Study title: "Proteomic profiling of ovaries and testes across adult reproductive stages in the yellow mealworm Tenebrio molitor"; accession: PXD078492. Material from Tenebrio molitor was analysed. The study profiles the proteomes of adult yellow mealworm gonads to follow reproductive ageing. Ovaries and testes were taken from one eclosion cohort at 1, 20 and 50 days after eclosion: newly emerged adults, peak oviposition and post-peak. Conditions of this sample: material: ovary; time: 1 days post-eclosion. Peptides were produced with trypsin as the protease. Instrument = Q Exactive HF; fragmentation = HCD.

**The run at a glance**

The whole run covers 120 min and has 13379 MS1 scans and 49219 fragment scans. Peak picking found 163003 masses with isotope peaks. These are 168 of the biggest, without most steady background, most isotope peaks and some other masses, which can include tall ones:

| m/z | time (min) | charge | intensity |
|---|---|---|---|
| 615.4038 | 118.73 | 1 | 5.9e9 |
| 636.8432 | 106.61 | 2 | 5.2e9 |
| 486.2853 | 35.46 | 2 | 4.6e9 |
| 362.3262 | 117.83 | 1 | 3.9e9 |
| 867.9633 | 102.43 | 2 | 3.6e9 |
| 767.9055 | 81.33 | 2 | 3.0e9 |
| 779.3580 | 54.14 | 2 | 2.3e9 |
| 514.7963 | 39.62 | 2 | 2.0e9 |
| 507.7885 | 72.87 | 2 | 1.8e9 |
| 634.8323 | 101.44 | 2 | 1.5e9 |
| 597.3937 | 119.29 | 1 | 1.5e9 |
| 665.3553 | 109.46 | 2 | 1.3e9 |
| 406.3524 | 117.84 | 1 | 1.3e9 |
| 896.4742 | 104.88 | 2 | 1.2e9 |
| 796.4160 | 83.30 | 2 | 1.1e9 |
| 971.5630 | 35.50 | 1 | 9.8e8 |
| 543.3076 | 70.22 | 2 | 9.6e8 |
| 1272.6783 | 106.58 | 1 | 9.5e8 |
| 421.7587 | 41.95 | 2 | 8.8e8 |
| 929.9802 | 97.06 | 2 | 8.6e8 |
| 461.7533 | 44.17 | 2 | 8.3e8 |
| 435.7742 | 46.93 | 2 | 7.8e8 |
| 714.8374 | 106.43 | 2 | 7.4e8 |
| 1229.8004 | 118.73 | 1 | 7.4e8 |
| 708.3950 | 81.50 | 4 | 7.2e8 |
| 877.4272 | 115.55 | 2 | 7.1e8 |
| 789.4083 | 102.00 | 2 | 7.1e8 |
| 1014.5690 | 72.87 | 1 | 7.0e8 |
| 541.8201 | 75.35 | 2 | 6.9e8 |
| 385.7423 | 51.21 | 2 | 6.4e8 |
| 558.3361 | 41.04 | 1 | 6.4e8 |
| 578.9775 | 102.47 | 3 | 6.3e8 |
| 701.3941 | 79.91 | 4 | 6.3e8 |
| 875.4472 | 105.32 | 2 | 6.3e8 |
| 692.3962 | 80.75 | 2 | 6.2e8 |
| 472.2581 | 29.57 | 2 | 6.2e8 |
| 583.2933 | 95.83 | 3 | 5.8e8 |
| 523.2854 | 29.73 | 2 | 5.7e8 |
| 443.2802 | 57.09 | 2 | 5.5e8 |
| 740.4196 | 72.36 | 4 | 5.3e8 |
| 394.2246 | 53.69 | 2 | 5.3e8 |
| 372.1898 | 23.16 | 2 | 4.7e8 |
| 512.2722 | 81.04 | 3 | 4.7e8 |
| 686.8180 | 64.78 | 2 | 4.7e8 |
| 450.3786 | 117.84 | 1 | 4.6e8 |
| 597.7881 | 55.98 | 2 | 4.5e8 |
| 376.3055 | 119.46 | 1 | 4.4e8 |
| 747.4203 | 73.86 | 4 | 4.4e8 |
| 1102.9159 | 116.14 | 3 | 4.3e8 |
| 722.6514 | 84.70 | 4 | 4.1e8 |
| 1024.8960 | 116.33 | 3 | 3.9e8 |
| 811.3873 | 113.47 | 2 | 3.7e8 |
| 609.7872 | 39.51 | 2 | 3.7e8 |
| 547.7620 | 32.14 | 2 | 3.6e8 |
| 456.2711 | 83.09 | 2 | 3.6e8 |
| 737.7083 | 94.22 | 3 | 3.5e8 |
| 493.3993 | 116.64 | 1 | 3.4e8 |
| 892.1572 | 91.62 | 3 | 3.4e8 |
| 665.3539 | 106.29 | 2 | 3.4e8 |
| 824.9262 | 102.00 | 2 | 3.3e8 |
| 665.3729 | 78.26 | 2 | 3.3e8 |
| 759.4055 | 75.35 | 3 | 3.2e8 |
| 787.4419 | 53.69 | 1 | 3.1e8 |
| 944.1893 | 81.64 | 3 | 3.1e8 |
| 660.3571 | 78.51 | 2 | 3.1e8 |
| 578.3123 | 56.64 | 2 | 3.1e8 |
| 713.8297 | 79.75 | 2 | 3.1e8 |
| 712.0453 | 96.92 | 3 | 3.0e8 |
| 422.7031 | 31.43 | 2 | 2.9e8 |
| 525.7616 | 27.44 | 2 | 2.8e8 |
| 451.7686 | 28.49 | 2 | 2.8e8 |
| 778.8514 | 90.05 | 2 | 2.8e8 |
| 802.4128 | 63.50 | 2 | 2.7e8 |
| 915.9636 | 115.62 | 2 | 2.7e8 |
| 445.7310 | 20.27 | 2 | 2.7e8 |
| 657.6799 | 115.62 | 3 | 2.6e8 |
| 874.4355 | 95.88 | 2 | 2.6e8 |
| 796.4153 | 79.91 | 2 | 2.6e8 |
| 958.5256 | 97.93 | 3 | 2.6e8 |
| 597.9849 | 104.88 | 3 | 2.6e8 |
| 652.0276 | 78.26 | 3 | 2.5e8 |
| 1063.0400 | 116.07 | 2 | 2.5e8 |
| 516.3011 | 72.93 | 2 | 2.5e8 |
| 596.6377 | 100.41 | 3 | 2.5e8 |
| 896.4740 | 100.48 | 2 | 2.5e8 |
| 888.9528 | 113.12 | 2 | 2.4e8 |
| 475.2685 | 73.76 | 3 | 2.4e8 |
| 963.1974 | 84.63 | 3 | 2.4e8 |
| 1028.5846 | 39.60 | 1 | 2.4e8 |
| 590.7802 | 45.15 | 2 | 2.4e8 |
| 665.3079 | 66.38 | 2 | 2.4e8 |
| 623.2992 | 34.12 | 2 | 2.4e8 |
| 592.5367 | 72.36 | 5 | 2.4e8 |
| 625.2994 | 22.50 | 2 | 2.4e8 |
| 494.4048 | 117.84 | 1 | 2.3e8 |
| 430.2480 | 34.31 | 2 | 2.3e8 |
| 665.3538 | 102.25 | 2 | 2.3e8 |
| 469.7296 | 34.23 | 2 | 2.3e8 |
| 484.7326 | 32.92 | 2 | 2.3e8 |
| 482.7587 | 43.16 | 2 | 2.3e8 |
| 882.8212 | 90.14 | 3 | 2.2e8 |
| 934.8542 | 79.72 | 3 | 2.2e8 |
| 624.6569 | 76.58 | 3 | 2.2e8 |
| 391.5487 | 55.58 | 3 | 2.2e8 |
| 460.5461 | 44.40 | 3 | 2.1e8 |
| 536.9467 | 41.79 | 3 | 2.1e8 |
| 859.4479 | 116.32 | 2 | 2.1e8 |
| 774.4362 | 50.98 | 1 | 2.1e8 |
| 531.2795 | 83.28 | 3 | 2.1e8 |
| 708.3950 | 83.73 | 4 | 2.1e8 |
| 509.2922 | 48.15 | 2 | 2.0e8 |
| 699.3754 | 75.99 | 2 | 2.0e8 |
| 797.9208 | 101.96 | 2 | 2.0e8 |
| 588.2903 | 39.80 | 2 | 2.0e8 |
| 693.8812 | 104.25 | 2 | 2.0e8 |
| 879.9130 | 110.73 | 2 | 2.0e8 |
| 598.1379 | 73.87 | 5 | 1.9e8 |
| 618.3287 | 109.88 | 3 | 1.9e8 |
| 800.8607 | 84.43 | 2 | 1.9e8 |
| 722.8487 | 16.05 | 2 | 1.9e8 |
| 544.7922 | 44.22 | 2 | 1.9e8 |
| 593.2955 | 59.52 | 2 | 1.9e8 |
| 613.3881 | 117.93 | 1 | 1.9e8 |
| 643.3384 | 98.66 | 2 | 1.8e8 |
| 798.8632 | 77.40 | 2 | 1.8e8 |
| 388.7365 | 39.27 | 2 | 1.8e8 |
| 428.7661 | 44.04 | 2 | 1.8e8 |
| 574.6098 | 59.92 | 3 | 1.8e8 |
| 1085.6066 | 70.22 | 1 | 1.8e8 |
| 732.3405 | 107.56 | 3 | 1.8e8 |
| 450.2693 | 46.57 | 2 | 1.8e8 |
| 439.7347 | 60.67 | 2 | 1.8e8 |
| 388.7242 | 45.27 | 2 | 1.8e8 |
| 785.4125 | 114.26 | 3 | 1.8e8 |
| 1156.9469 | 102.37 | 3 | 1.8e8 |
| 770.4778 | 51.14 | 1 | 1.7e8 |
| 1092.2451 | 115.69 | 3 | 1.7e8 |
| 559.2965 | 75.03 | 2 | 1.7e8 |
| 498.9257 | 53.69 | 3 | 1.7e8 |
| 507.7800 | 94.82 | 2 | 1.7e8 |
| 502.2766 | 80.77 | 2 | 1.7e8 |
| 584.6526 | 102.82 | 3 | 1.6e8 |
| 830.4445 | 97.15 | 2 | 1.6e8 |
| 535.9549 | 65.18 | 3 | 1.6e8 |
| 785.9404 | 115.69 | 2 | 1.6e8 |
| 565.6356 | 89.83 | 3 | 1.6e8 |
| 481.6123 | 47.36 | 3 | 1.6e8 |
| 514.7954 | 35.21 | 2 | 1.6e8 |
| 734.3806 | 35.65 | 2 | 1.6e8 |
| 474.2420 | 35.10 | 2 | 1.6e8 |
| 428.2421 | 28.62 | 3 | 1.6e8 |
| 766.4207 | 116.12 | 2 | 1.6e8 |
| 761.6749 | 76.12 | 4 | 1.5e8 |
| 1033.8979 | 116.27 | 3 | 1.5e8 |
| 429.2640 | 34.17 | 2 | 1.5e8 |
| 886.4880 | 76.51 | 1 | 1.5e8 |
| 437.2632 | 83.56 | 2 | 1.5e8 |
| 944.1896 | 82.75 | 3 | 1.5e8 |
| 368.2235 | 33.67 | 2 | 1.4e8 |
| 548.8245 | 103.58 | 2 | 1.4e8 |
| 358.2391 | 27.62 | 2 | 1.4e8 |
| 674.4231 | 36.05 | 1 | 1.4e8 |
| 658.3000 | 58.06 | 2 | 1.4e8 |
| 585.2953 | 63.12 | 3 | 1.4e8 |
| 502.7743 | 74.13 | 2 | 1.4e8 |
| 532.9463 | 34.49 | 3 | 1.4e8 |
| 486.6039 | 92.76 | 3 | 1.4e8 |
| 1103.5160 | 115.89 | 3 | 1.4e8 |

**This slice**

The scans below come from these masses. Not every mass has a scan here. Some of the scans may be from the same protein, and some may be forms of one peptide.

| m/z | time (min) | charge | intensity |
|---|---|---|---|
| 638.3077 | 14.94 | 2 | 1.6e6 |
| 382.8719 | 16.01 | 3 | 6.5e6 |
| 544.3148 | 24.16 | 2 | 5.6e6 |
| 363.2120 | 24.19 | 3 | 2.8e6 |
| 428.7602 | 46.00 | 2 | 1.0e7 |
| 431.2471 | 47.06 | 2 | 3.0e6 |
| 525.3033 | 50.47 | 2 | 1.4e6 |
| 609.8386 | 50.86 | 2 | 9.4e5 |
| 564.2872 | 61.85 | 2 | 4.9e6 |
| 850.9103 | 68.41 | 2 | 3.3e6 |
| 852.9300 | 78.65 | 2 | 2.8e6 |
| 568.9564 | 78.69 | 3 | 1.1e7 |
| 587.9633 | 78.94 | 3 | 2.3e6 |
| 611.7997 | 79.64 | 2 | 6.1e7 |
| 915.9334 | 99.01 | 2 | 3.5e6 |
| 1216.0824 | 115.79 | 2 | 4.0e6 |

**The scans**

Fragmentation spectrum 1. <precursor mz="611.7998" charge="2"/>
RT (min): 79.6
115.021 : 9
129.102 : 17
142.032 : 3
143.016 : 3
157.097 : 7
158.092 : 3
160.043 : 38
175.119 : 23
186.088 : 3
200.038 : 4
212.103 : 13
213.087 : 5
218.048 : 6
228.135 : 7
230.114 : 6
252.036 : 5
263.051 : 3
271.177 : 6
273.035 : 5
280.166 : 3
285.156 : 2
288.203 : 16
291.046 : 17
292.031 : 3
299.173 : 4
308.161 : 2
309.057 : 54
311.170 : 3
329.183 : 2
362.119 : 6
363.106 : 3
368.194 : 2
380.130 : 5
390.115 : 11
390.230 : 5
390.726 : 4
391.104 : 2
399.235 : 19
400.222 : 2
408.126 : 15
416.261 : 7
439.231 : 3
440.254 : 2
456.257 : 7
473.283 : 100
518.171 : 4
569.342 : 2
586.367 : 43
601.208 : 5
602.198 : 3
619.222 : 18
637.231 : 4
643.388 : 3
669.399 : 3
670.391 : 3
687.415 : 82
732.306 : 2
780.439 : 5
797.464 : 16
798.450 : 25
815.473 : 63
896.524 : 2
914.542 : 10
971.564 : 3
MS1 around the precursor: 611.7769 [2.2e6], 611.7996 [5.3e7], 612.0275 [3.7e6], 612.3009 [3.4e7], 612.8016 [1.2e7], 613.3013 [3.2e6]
Match: C[Carbamidomethyl]VM[Oxidation]ETINLAR
Match probability: 80%
Not ruled out: none of these, probability 20%
Protein: Cilia- and flagella-associated protein 206 (GEV33_013591, A0A8J6L2G7), if the peptide is right
Ion assignments: 158.092: y1-NH3 | 175.119: y1 | 228.135: IN internal | 299.173: NLA internal | 311.170: TIN-H2O internal | 329.183: TIN internal | 400.222: y7-NH3^2 | 456.257: y4-NH3 | 473.283: y4 | 518.171: b4-H2O | 569.342: y5-NH3 | 586.367: y5 | 619.222: b5-H2O | 637.231: b5 | 669.399: y6-H2O | 670.391: y6-NH3 | 687.415: y6 | 732.306: b6-H2O | 798.450: y7-H2O

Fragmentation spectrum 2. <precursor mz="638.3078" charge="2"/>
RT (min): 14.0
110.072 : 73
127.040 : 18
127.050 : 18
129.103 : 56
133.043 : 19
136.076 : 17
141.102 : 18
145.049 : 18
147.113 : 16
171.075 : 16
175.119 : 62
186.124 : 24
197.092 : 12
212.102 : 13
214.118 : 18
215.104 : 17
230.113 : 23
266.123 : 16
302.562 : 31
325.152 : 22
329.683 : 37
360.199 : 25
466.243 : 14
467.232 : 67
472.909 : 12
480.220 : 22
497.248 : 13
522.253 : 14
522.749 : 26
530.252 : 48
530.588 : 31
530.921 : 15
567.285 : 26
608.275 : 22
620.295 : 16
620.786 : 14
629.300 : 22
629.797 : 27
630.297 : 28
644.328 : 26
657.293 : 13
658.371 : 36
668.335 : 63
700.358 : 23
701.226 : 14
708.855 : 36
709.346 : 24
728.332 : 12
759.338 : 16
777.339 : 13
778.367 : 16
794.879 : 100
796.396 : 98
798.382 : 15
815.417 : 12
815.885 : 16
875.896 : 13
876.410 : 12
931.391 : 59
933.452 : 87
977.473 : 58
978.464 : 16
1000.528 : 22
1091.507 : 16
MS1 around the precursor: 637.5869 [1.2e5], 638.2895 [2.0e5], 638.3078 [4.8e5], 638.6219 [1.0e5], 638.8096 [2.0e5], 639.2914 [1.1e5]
Match: [Acetyl]-ATQHQTTGAYR
Match probability: 99%
Protein: RRM domain-containing protein (GEV33_005049, A0A8J6HNK6)
Ion assignments: 110.072: immonium H | 136.076: immonium Y | 175.119: y1 | 197.092: b2-H2O | 212.102: TGA-H2O internal | 215.104: b2 | 230.113: TGA internal | 325.152: b3-H2O | 466.243: y4 | 467.232: y8^2 | 480.220: b4 | 522.253: y9-H2O^2 | 522.749: y9-NH3^2 | 567.285: y5 | 608.275: b5 | 629.300: p-H2O^2 | 629.797: p-NH3^2 | 630.297: p-NH3^2 iso1 | 668.335: y6 | 796.396: y7 | 933.452: y8

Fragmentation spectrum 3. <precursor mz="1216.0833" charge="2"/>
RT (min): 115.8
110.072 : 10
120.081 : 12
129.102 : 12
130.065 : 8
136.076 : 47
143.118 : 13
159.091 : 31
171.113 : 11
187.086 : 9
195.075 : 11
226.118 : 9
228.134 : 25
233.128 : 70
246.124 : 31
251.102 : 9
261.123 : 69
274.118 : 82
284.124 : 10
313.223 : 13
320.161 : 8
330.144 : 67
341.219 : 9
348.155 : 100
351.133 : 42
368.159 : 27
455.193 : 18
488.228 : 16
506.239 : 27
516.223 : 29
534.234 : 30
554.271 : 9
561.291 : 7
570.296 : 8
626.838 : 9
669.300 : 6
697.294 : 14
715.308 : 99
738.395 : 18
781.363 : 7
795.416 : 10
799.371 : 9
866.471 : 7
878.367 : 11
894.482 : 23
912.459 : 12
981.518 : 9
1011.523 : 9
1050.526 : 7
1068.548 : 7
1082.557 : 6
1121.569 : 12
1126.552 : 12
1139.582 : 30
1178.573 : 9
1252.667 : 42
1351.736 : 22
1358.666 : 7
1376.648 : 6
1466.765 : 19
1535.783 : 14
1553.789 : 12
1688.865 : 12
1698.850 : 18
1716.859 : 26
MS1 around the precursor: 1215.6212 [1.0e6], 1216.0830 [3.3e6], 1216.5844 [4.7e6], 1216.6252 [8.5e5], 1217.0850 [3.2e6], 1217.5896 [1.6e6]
Match: AVGLPYHGVSSAIVDSYPYSWY
Match probability: 99%
Protein: Uncharacterized protein (GEV33_013908, A0A8J6H6N8)
Ion assignments: 110.072: immonium H | 136.076: immonium Y | 143.118: a2 | 159.091: immonium W | 171.113: b2 | 228.134: b3 | 233.128: PY-CO internal | 246.124: SW-CO internal | 251.102: SY internal | 261.123: PY internal | 274.118: SW internal | 313.223: a4 | 330.144: SYP-H2O internal | 341.219: b4 | 348.155: SYP internal | 368.159: y2 | 455.193: y3 | 534.234: PYSW internal | 554.271: PYHGV internal | 561.291: b12-H2O^2 | 570.296: b12^2 | 626.838: b13^2 | 697.294: y5-H2O | 715.308: y5 | 738.395: b7 | 795.416: b8 | 878.367: y6 | 894.482: b9 | 981.518: b10 | 1050.526: b11-H2O | 1068.548: b11 | 1121.569: b12-H2O | 1139.582: b12 | 1252.667: b13 | 1351.736: b14 | 1466.765: b15 | 1535.783: b16-H2O | 1553.789: b16 | 1688.865: a17 | 1698.850: b17-H2O | 1716.859: b17

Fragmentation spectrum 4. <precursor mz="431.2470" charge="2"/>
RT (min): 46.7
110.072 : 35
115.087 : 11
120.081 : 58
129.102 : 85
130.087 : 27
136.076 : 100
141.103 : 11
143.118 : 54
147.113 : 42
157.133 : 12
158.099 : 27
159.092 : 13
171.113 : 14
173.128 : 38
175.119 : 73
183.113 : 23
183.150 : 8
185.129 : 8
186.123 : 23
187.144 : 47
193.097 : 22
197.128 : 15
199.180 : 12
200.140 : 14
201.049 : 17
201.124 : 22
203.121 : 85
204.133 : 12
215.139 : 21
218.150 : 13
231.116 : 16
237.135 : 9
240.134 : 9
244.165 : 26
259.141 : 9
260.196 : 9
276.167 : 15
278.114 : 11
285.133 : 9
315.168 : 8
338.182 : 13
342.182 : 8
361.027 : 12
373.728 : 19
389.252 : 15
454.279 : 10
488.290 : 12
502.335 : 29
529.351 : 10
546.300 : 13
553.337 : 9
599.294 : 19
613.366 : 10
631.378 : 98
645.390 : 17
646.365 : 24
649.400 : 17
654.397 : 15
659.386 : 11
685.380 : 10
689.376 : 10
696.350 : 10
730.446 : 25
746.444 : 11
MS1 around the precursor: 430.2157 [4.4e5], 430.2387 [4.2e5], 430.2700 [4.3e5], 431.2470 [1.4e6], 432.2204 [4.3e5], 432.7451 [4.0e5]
Match: MVEIITR
Match probability: 95%
Protein: Small ribosomal subunit protein eS1 (GEV33_006556, A0A8J6HL19)
Ion assignments: 175.119: y1 | 203.121: a2 | 231.116: b2 | 259.141: y2-NH3 | 276.167: y2 | 389.252: y3 | 502.335: y4 | 613.366: y5-H2O | 631.378: y5 | 730.446: y6

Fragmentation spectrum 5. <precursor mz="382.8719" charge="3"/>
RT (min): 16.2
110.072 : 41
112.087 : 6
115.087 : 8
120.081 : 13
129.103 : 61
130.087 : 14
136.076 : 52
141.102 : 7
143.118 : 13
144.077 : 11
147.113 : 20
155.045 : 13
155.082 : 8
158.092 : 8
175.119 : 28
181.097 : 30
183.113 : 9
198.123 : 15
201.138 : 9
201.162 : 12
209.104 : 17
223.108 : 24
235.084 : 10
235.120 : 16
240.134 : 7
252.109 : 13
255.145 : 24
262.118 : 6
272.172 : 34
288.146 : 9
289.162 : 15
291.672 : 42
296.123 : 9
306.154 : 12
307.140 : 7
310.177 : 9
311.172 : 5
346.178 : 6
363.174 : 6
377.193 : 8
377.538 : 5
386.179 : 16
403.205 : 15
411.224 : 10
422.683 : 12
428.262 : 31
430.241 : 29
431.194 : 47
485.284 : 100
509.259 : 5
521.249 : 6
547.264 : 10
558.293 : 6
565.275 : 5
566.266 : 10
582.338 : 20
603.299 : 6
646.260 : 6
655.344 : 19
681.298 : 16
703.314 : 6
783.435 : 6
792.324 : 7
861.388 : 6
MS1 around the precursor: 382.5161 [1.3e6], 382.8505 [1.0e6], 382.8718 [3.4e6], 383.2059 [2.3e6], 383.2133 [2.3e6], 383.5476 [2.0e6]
Match: APHASTPGGVPR
Match probability: 99%
Protein: Uncharacterized protein (GEV33_013908, A0A8J6H6N8)
Ion assignments: 110.072: immonium H | 112.087: immonium R-NH3 | 141.102: a2 | 158.092: y1-NH3 | 175.119: y1 | 255.145: y2-NH3 | 272.172: y2 | 288.146: b3-H2O | 291.672: y6^2 | 306.154: b3 | 311.172: PGGV internal | 377.193: b4 | 428.262: y4 | 485.284: y5 | 547.264: b6-H2O | 565.275: b6 | 582.338: y6

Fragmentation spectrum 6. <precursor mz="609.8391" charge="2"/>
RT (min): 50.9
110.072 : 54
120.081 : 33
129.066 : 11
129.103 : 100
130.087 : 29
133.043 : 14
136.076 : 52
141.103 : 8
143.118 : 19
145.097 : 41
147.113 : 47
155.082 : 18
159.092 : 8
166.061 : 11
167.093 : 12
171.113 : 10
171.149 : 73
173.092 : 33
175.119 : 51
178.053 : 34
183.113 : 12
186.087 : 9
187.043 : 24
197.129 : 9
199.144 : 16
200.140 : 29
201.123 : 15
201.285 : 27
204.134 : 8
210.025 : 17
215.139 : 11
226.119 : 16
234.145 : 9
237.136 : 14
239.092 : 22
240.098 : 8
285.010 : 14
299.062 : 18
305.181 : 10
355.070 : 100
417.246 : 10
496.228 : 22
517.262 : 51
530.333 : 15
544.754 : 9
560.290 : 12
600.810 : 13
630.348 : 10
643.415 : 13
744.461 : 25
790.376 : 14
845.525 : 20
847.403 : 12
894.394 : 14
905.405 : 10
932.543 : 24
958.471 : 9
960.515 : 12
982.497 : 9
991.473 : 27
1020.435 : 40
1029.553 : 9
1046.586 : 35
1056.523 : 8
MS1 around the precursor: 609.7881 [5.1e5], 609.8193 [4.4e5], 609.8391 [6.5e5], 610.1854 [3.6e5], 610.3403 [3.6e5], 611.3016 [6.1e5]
Match: TANSTTLIIER
Match probability: 99%
Protein: Winged helix-turn-helix domain-containing protein (GEV33_011816, A0A8J6HBF1)
Ion assignments: 145.097: a2 | 155.082: b2-H2O | 173.092: b2 | 175.119: y1 | 417.246: y3 | 530.333: y4 | 643.415: y5 | 744.461: y6 | 932.543: y8 | 1029.553: y9-NH3 | 1046.586: y9
Further peaks fit a co-eluting peptide: VVDDC[Carbamidomethyl]LPDSAK/2 at m/z 609.79, with 147.113: y1 | 199.144: b2 | 305.181: y3 | 517.262: y5 | 630.348: y6 | 790.376: y7 | 905.405: y8 | 1020.435: y9

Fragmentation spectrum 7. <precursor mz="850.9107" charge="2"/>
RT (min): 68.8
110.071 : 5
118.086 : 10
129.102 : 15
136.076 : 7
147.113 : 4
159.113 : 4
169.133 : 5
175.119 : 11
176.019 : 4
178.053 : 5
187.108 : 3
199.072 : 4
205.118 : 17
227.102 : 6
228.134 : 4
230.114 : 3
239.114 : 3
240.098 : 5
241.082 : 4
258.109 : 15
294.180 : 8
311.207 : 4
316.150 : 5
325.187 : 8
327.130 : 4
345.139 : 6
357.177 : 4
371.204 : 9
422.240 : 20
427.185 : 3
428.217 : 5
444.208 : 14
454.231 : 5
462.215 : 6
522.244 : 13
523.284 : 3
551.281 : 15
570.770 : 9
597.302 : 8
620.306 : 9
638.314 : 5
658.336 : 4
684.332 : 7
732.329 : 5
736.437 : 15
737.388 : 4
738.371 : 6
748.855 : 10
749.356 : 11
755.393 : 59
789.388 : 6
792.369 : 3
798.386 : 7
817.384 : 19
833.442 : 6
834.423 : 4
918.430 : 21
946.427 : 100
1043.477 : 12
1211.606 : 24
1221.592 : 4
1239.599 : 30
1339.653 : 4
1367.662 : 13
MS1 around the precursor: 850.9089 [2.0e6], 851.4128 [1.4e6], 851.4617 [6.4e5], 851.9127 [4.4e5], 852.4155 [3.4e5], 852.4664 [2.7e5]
Match: VDRPEGYEPPVQESV
Match probability: 99%
Protein: Small ribosomal subunit protein eS1 (GEV33_006556, A0A8J6HL19)
Ion assignments: 118.086: y1 | 136.076: immonium Y | 187.108: a2 | 205.118: y2 | 227.102: PE internal | 228.134: VQ internal | 230.114: QE-CO internal | 240.098: QE-H2O internal | 258.109: QE internal | 294.180: PPV internal | 316.150: y3-H2O | 325.187: PVQ internal | 327.130: QES-H2O internal | 345.139: QES internal | 357.177: VQE internal | 371.204: b3 | 422.240: PPVQ internal | 444.208: y4-H2O | 454.231: PVQE internal | 462.215: y4 | 522.244: b9^2 | 551.281: PPVQE internal | 570.770: b10^2 | 597.302: b5 | 620.306: b11^2 | 638.314: PPVQES internal | 658.336: y6 | 684.332: b12^2 | 737.388: y7-H2O | 738.371: y7-NH3 | 748.855: b13^2 | 749.356: b13^2 iso1 | 755.393: y7 | 789.388: a7 | 792.369: b14^2 | 817.384: b7 | 918.430: a8 | 946.427: b8 | 1043.477: b9 | 1211.606: a11 | 1221.592: b11-H2O | 1239.599: b11 | 1367.662: b12

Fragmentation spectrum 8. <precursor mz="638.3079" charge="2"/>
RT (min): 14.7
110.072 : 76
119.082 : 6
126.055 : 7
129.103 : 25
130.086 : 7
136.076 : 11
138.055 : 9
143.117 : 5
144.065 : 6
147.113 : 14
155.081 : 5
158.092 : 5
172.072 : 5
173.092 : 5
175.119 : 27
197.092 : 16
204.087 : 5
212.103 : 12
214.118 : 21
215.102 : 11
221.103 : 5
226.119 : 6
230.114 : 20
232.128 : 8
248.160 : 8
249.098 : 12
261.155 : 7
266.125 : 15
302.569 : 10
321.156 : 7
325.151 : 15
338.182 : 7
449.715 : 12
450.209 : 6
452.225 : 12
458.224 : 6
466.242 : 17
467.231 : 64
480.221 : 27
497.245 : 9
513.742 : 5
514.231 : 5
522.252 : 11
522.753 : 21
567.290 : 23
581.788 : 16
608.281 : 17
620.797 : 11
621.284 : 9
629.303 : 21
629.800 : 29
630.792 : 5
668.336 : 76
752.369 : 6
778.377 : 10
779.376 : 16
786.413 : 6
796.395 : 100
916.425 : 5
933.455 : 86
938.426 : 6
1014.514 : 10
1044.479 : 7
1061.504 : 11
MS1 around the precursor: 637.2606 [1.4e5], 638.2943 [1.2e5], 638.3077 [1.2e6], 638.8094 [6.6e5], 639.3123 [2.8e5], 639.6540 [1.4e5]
Same precursor as scan 2. Shared peaks include scan 2's b5, y1, y4, y5, y6, y7, y8 and y8^2.
Match: [Acetyl]-ATQHQTTGAYR
Match probability: 99%
Protein: RRM domain-containing protein (GEV33_005049, A0A8J6HNK6)
Ion assignments: 110.072: immonium H | 136.076: immonium Y | 158.092: y1-NH3 | 175.119: y1 | 197.092: b2-H2O | 212.103: TQ-H2O internal | 215.102: b2 | 230.114: TQ internal | 266.125: QH internal | 321.156: y2-NH3 | 325.151: b3-H2O | 338.182: y2 | 452.225: a4 | 458.224: y8-H2O^2 | 466.242: y4 | 467.231: y8^2 | 480.221: b4 | 522.252: y9-H2O^2 | 522.753: y9-NH3^2 | 567.290: y5 | 581.788: y10^2 | 608.281: b5 | 629.303: p-H2O^2 | 629.800: p-NH3^2 | 668.336: y6 | 779.376: y7-NH3 | 796.395: y7 | 916.425: y8-NH3 | 933.455: y8 | 938.426: b9 | 1044.479: y9-NH3

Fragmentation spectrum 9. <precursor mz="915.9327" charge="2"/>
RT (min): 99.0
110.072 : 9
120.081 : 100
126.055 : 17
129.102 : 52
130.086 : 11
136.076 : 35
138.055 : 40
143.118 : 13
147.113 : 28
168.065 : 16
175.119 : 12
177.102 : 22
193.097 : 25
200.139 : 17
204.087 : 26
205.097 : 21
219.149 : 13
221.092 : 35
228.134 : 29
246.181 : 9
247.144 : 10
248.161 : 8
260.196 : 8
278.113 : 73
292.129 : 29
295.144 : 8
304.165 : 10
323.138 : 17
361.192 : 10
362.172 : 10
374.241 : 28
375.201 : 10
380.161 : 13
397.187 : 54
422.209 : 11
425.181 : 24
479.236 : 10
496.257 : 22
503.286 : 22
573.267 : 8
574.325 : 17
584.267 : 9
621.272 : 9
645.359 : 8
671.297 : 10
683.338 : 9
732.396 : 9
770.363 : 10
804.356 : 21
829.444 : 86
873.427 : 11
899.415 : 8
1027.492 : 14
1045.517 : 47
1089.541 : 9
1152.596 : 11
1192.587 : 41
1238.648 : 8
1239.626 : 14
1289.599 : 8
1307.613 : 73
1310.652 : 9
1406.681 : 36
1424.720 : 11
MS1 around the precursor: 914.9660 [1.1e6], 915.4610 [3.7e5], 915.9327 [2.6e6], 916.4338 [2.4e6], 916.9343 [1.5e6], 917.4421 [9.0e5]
Match: GYGFVDFESPSAAEGAVK
Match probability: 99%
Protein: RRM domain-containing protein (GEV33_005049, A0A8J6HNK6)
Ion assignments: 120.081: immonium F | 129.102: y1-H2O | 130.086: y1-NH3 | 136.076: immonium Y | 147.113: y1 | 177.102: GF-CO internal | 193.097: a2 | 205.097: GF internal | 219.149: FV-CO internal | 221.092: b2 | 228.134: GAV internal | 246.181: y2 | 247.144: FV internal | 278.113: b3 | 304.165: GFV internal | 362.172: FVD internal | 374.241: y4 | 397.187: a4 | 425.181: b4 | 503.286: y5 | 574.325: y6 | 621.272: b6-H2O | 645.359: y7 | 732.396: y8 | 829.444: y9 | 1045.517: y11 | 1192.587: y12 | 1289.599: y13-H2O | 1307.613: y13 | 1406.681: y14

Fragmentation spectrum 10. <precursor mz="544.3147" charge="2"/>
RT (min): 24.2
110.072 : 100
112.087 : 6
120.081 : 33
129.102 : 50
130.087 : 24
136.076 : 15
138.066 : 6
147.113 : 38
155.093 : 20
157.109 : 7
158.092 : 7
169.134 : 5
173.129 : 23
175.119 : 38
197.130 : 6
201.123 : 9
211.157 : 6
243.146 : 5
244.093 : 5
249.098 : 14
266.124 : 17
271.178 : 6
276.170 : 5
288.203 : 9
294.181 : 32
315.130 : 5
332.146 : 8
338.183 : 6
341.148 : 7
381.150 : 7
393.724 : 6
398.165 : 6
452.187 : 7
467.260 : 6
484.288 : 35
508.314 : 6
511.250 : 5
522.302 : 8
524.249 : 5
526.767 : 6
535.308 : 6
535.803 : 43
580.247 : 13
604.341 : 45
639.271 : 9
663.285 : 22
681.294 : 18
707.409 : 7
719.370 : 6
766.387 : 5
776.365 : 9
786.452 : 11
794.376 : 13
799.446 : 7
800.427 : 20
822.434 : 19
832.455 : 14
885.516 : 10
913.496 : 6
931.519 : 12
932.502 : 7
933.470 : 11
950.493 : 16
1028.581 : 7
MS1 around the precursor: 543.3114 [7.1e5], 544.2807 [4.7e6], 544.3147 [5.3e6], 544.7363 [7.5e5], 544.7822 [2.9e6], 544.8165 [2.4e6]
Match: RVIDTTNIR
Match probability: 99%
Protein: Uncharacterized protein (GEV33_013908, A0A8J6H6N8)
Ion assignments: 112.087: immonium R-NH3 | 157.109: y1-H2O | 158.092: y1-NH3 | 175.119: y1 | 243.146: y4-H2O^2 | 271.178: y2-NH3 | 288.203: y2 | 467.260: b4-NH3 | 484.288: b4 | 535.308: p-H2O^2 | 535.803: p-NH3^2 | 604.341: y5 | 719.370: y6 | 800.427: b7 | 832.455: y7 | 931.519: y8
Further peaks fit a co-eluting peptide: HQDAQTLFK/2 at m/z 544.28, with 147.113: y1 | 266.124: b2 | 294.181: y2 | 381.150: b3 | 452.187: b4 | 508.314: y4 | 580.247: b5 | 681.294: b6 | 707.409: y6 | 794.376: b7 | 822.434: y7 | 950.493: y8

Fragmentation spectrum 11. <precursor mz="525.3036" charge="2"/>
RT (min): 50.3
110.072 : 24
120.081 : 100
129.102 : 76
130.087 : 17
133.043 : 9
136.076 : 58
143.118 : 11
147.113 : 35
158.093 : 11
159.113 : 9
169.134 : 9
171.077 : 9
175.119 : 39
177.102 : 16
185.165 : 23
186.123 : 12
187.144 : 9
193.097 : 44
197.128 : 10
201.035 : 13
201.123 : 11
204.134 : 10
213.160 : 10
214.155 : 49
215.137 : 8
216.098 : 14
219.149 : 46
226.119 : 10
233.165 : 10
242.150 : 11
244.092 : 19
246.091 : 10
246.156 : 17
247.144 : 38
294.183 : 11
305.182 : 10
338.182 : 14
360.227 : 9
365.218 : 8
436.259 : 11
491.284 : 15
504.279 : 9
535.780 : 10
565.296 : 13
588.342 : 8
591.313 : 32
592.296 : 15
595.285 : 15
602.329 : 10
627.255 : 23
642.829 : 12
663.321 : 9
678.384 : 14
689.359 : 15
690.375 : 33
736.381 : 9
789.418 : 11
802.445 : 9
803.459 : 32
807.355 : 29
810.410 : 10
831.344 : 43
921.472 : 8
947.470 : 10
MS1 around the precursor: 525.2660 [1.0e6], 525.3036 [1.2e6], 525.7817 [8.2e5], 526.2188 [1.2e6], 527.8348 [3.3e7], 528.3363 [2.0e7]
Match: VFLVSAQTGK
Match probability: 99%
Protein: Winged helix-turn-helix domain-containing protein (GEV33_011816, A0A8J6HBF1)
Ion assignments: 120.081: immonium F | 129.102: y1-H2O | 130.087: y1-NH3 | 147.113: y1 | 186.123: y2-H2O | 204.134: y2 | 219.149: a2 | 247.144: b2 | 305.182: y3 | 360.227: b3 | 504.279: y5 | 591.313: y6 | 690.375: y7 | 803.459: y8

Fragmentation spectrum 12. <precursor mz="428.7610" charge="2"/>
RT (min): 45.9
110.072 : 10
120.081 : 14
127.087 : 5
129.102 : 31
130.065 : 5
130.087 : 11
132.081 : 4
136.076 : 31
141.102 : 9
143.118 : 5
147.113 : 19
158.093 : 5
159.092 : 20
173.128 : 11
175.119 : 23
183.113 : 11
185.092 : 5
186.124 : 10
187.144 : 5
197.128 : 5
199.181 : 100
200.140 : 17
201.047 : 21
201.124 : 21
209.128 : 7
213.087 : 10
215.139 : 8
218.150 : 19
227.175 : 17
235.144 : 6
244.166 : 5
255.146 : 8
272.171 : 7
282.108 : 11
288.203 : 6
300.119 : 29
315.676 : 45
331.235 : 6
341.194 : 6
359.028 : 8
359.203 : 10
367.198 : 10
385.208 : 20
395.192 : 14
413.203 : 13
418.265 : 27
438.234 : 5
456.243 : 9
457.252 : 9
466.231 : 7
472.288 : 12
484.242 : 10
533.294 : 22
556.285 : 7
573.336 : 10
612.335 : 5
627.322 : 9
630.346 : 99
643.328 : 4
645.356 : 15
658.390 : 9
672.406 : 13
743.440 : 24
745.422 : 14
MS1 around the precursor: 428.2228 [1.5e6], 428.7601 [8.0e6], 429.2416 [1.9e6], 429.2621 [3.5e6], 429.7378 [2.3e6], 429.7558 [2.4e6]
Match: LLPDSIAK
Match probability: 99%
Protein: Small ribosomal subunit protein eS1 (GEV33_006556, A0A8J6HL19)
Ion assignments: 129.102: y1-H2O | 130.087: y1-NH3 | 147.113: y1 | 185.092: PD-CO internal | 199.181: a2 | 200.140: y2-H2O | 201.124: y2-NH3 | 213.087: PD internal | 218.150: y2 | 227.175: b2 | 282.108: PDS-H2O internal | 300.119: PDS internal | 315.676: y6^2 | 331.235: y3 | 413.203: LPDS internal | 418.265: y4 | 484.242: PDSIA internal | 533.294: y5 | 612.335: y6-H2O | 630.346: y6

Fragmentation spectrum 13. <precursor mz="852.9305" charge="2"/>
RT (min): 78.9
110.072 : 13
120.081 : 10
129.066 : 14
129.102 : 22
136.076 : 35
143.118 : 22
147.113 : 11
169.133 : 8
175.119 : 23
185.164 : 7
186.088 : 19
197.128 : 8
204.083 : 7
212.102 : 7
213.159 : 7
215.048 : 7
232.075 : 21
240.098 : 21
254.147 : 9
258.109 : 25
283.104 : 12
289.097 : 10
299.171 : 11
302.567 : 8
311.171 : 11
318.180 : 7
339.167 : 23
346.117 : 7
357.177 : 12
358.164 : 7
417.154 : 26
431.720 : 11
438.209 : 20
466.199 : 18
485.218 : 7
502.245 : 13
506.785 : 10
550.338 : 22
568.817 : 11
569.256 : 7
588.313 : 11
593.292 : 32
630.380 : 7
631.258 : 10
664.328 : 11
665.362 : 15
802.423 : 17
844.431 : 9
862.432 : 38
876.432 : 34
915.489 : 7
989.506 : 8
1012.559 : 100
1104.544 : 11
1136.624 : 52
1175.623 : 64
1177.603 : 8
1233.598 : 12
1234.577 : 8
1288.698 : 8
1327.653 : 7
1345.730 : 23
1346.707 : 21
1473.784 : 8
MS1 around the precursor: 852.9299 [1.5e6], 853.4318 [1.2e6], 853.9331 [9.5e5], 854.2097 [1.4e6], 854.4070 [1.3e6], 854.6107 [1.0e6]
Match: AC[Carbamidomethyl]QGIYPLHDVYIR
Match probability: 99%
Protein: Small ribosomal subunit protein eS1 (GEV33_006556, A0A8J6HL19)
Ion assignments: 110.072: immonium H | 136.076: immonium Y | 175.119: y1 | 204.083: a2 | 232.075: b2 | 299.171: QGI internal | 346.117: C[Carbamidomethyl]QG internal | 417.154: b4 | 506.785: y8^2 | 550.338: y4 | 569.256: b10-H2O^2 | 588.313: y9^2 | 665.362: y5 | 802.423: y6 | 1012.559: y8 | 1175.623: y9 | 1288.698: y10 | 1345.730: y11 | 1473.784: y12

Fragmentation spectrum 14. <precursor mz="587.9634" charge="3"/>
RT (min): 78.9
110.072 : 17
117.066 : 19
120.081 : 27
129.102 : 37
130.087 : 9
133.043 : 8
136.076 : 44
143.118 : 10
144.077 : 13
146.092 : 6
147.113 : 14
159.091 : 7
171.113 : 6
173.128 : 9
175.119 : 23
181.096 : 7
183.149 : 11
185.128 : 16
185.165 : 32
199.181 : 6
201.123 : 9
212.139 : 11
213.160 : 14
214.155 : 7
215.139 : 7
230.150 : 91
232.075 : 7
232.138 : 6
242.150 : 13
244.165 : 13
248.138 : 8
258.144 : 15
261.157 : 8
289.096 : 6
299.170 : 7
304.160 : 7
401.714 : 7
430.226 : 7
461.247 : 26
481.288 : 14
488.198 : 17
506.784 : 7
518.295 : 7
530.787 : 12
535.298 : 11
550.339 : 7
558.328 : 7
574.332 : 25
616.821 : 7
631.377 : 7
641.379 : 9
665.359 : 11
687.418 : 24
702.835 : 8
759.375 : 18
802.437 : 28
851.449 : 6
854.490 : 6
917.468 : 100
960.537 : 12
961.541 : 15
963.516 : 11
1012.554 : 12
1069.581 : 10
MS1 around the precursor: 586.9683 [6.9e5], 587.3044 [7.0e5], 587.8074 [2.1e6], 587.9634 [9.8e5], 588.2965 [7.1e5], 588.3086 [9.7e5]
Match: AC[Carbamidomethyl]QGIYPLH[Carbamidomethyl]DVYIR
Match probability: 30%
Not ruled out: [Carbamidomethyl]-AC[Carbamidomethyl]QGIYPLHDVYIR, probability 5%; none of these, probability 65%
Protein: Small ribosomal subunit protein eS1 (GEV33_006556, A0A8J6HL19), if the peptide is right
Ion assignments (first sequence): 110.072: immonium H | 133.043: immonium C(cam) | 136.076: immonium Y | 175.119: y1 | 232.075: b2 | 430.226: y6^2 | 535.298: y8^2 | 550.339: y4 | 616.821: y9^2 | 665.359: y5 | 1069.581: y8

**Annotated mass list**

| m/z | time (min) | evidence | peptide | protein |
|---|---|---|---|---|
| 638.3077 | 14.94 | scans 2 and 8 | [Acetyl]-ATQHQTTGAYR | RRM domain-containing protein (A0A8J6HNK6) |
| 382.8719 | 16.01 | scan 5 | APHASTPGGVPR | Uncharacterized protein (A0A8J6H6N8) |
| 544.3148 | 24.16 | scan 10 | RVIDTTNIR | Uncharacterized protein (A0A8J6H6N8) |
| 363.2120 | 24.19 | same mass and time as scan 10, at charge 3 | RVIDTTNIR | Uncharacterized protein (A0A8J6H6N8) |
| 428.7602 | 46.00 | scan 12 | LLPDSIAK | Small ribosomal subunit protein eS1 (A0A8J6HL19) |
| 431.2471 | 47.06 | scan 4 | MVEIITR | Small ribosomal subunit protein eS1 (A0A8J6HL19) |
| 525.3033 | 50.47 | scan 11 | VFLVSAQTGK | Winged helix-turn-helix domain-containing protein (A0A8J6HBF1) |
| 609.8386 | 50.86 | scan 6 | TANSTTLIIER | Winged helix-turn-helix domain-containing protein (A0A8J6HBF1) |
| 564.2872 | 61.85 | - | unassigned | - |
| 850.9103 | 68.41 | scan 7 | VDRPEGYEPPVQESV | Small ribosomal subunit protein eS1 (A0A8J6HL19) |
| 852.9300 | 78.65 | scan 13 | AC[Carbamidomethyl]QGIYPLHDVYIR | Small ribosomal subunit protein eS1 (A0A8J6HL19) |
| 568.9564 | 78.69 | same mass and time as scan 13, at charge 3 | AC[Carbamidomethyl]QGIYPLHDVYIR | Small ribosomal subunit protein eS1 (A0A8J6HL19) |
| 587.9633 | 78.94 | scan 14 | AC[Carbamidomethyl]QGIYPLH[Carbamidomethyl]DVYIR (only a guess) | Small ribosomal subunit protein eS1 (A0A8J6HL19), if the peptide is right |
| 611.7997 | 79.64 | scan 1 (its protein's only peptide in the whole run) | C[Carbamidomethyl]VM[Oxidation]ETINLAR (uncertain) | Cilia- and flagella-associated protein 206 (A0A8J6L2G7), if the peptide is right (rests on one peptide) |
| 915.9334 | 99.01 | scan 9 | GYGFVDFESPSAAEGAVK | RRM domain-containing protein (A0A8J6HNK6) |
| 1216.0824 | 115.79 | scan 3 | AVGLPYHGVSSAIVDSYPYSWY | Uncharacterized protein (A0A8J6H6N8) |

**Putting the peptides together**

- Scans 2, 8 and 9: 2 peptides of RRM domain-containing protein (GEV33_005049, A0A8J6HNK6). These scans cover residues 2-12 and 183-200 of its 256 residues.
- Scans 3, 5 and 10: 3 peptides of Uncharacterized protein (GEV33_013908, A0A8J6H6N8). These scans cover residues 21-41 and 110-131 of its 131 residues.
- Scans 4, 7, 12 and 13: 4 peptides of Small ribosomal subunit protein eS1 (GEV33_006556, A0A8J6HL19). These scans cover residues 171-177, 191-198, 203-216 and 253-267 of its 267 residues. Scan 14 may belong here too.
- Scans 6 and 11: 2 peptides of Winged helix-turn-helix domain-containing protein (GEV33_011816, A0A8J6HBF1). These scans cover residues 16-26 and 71-80 of its 289 residues.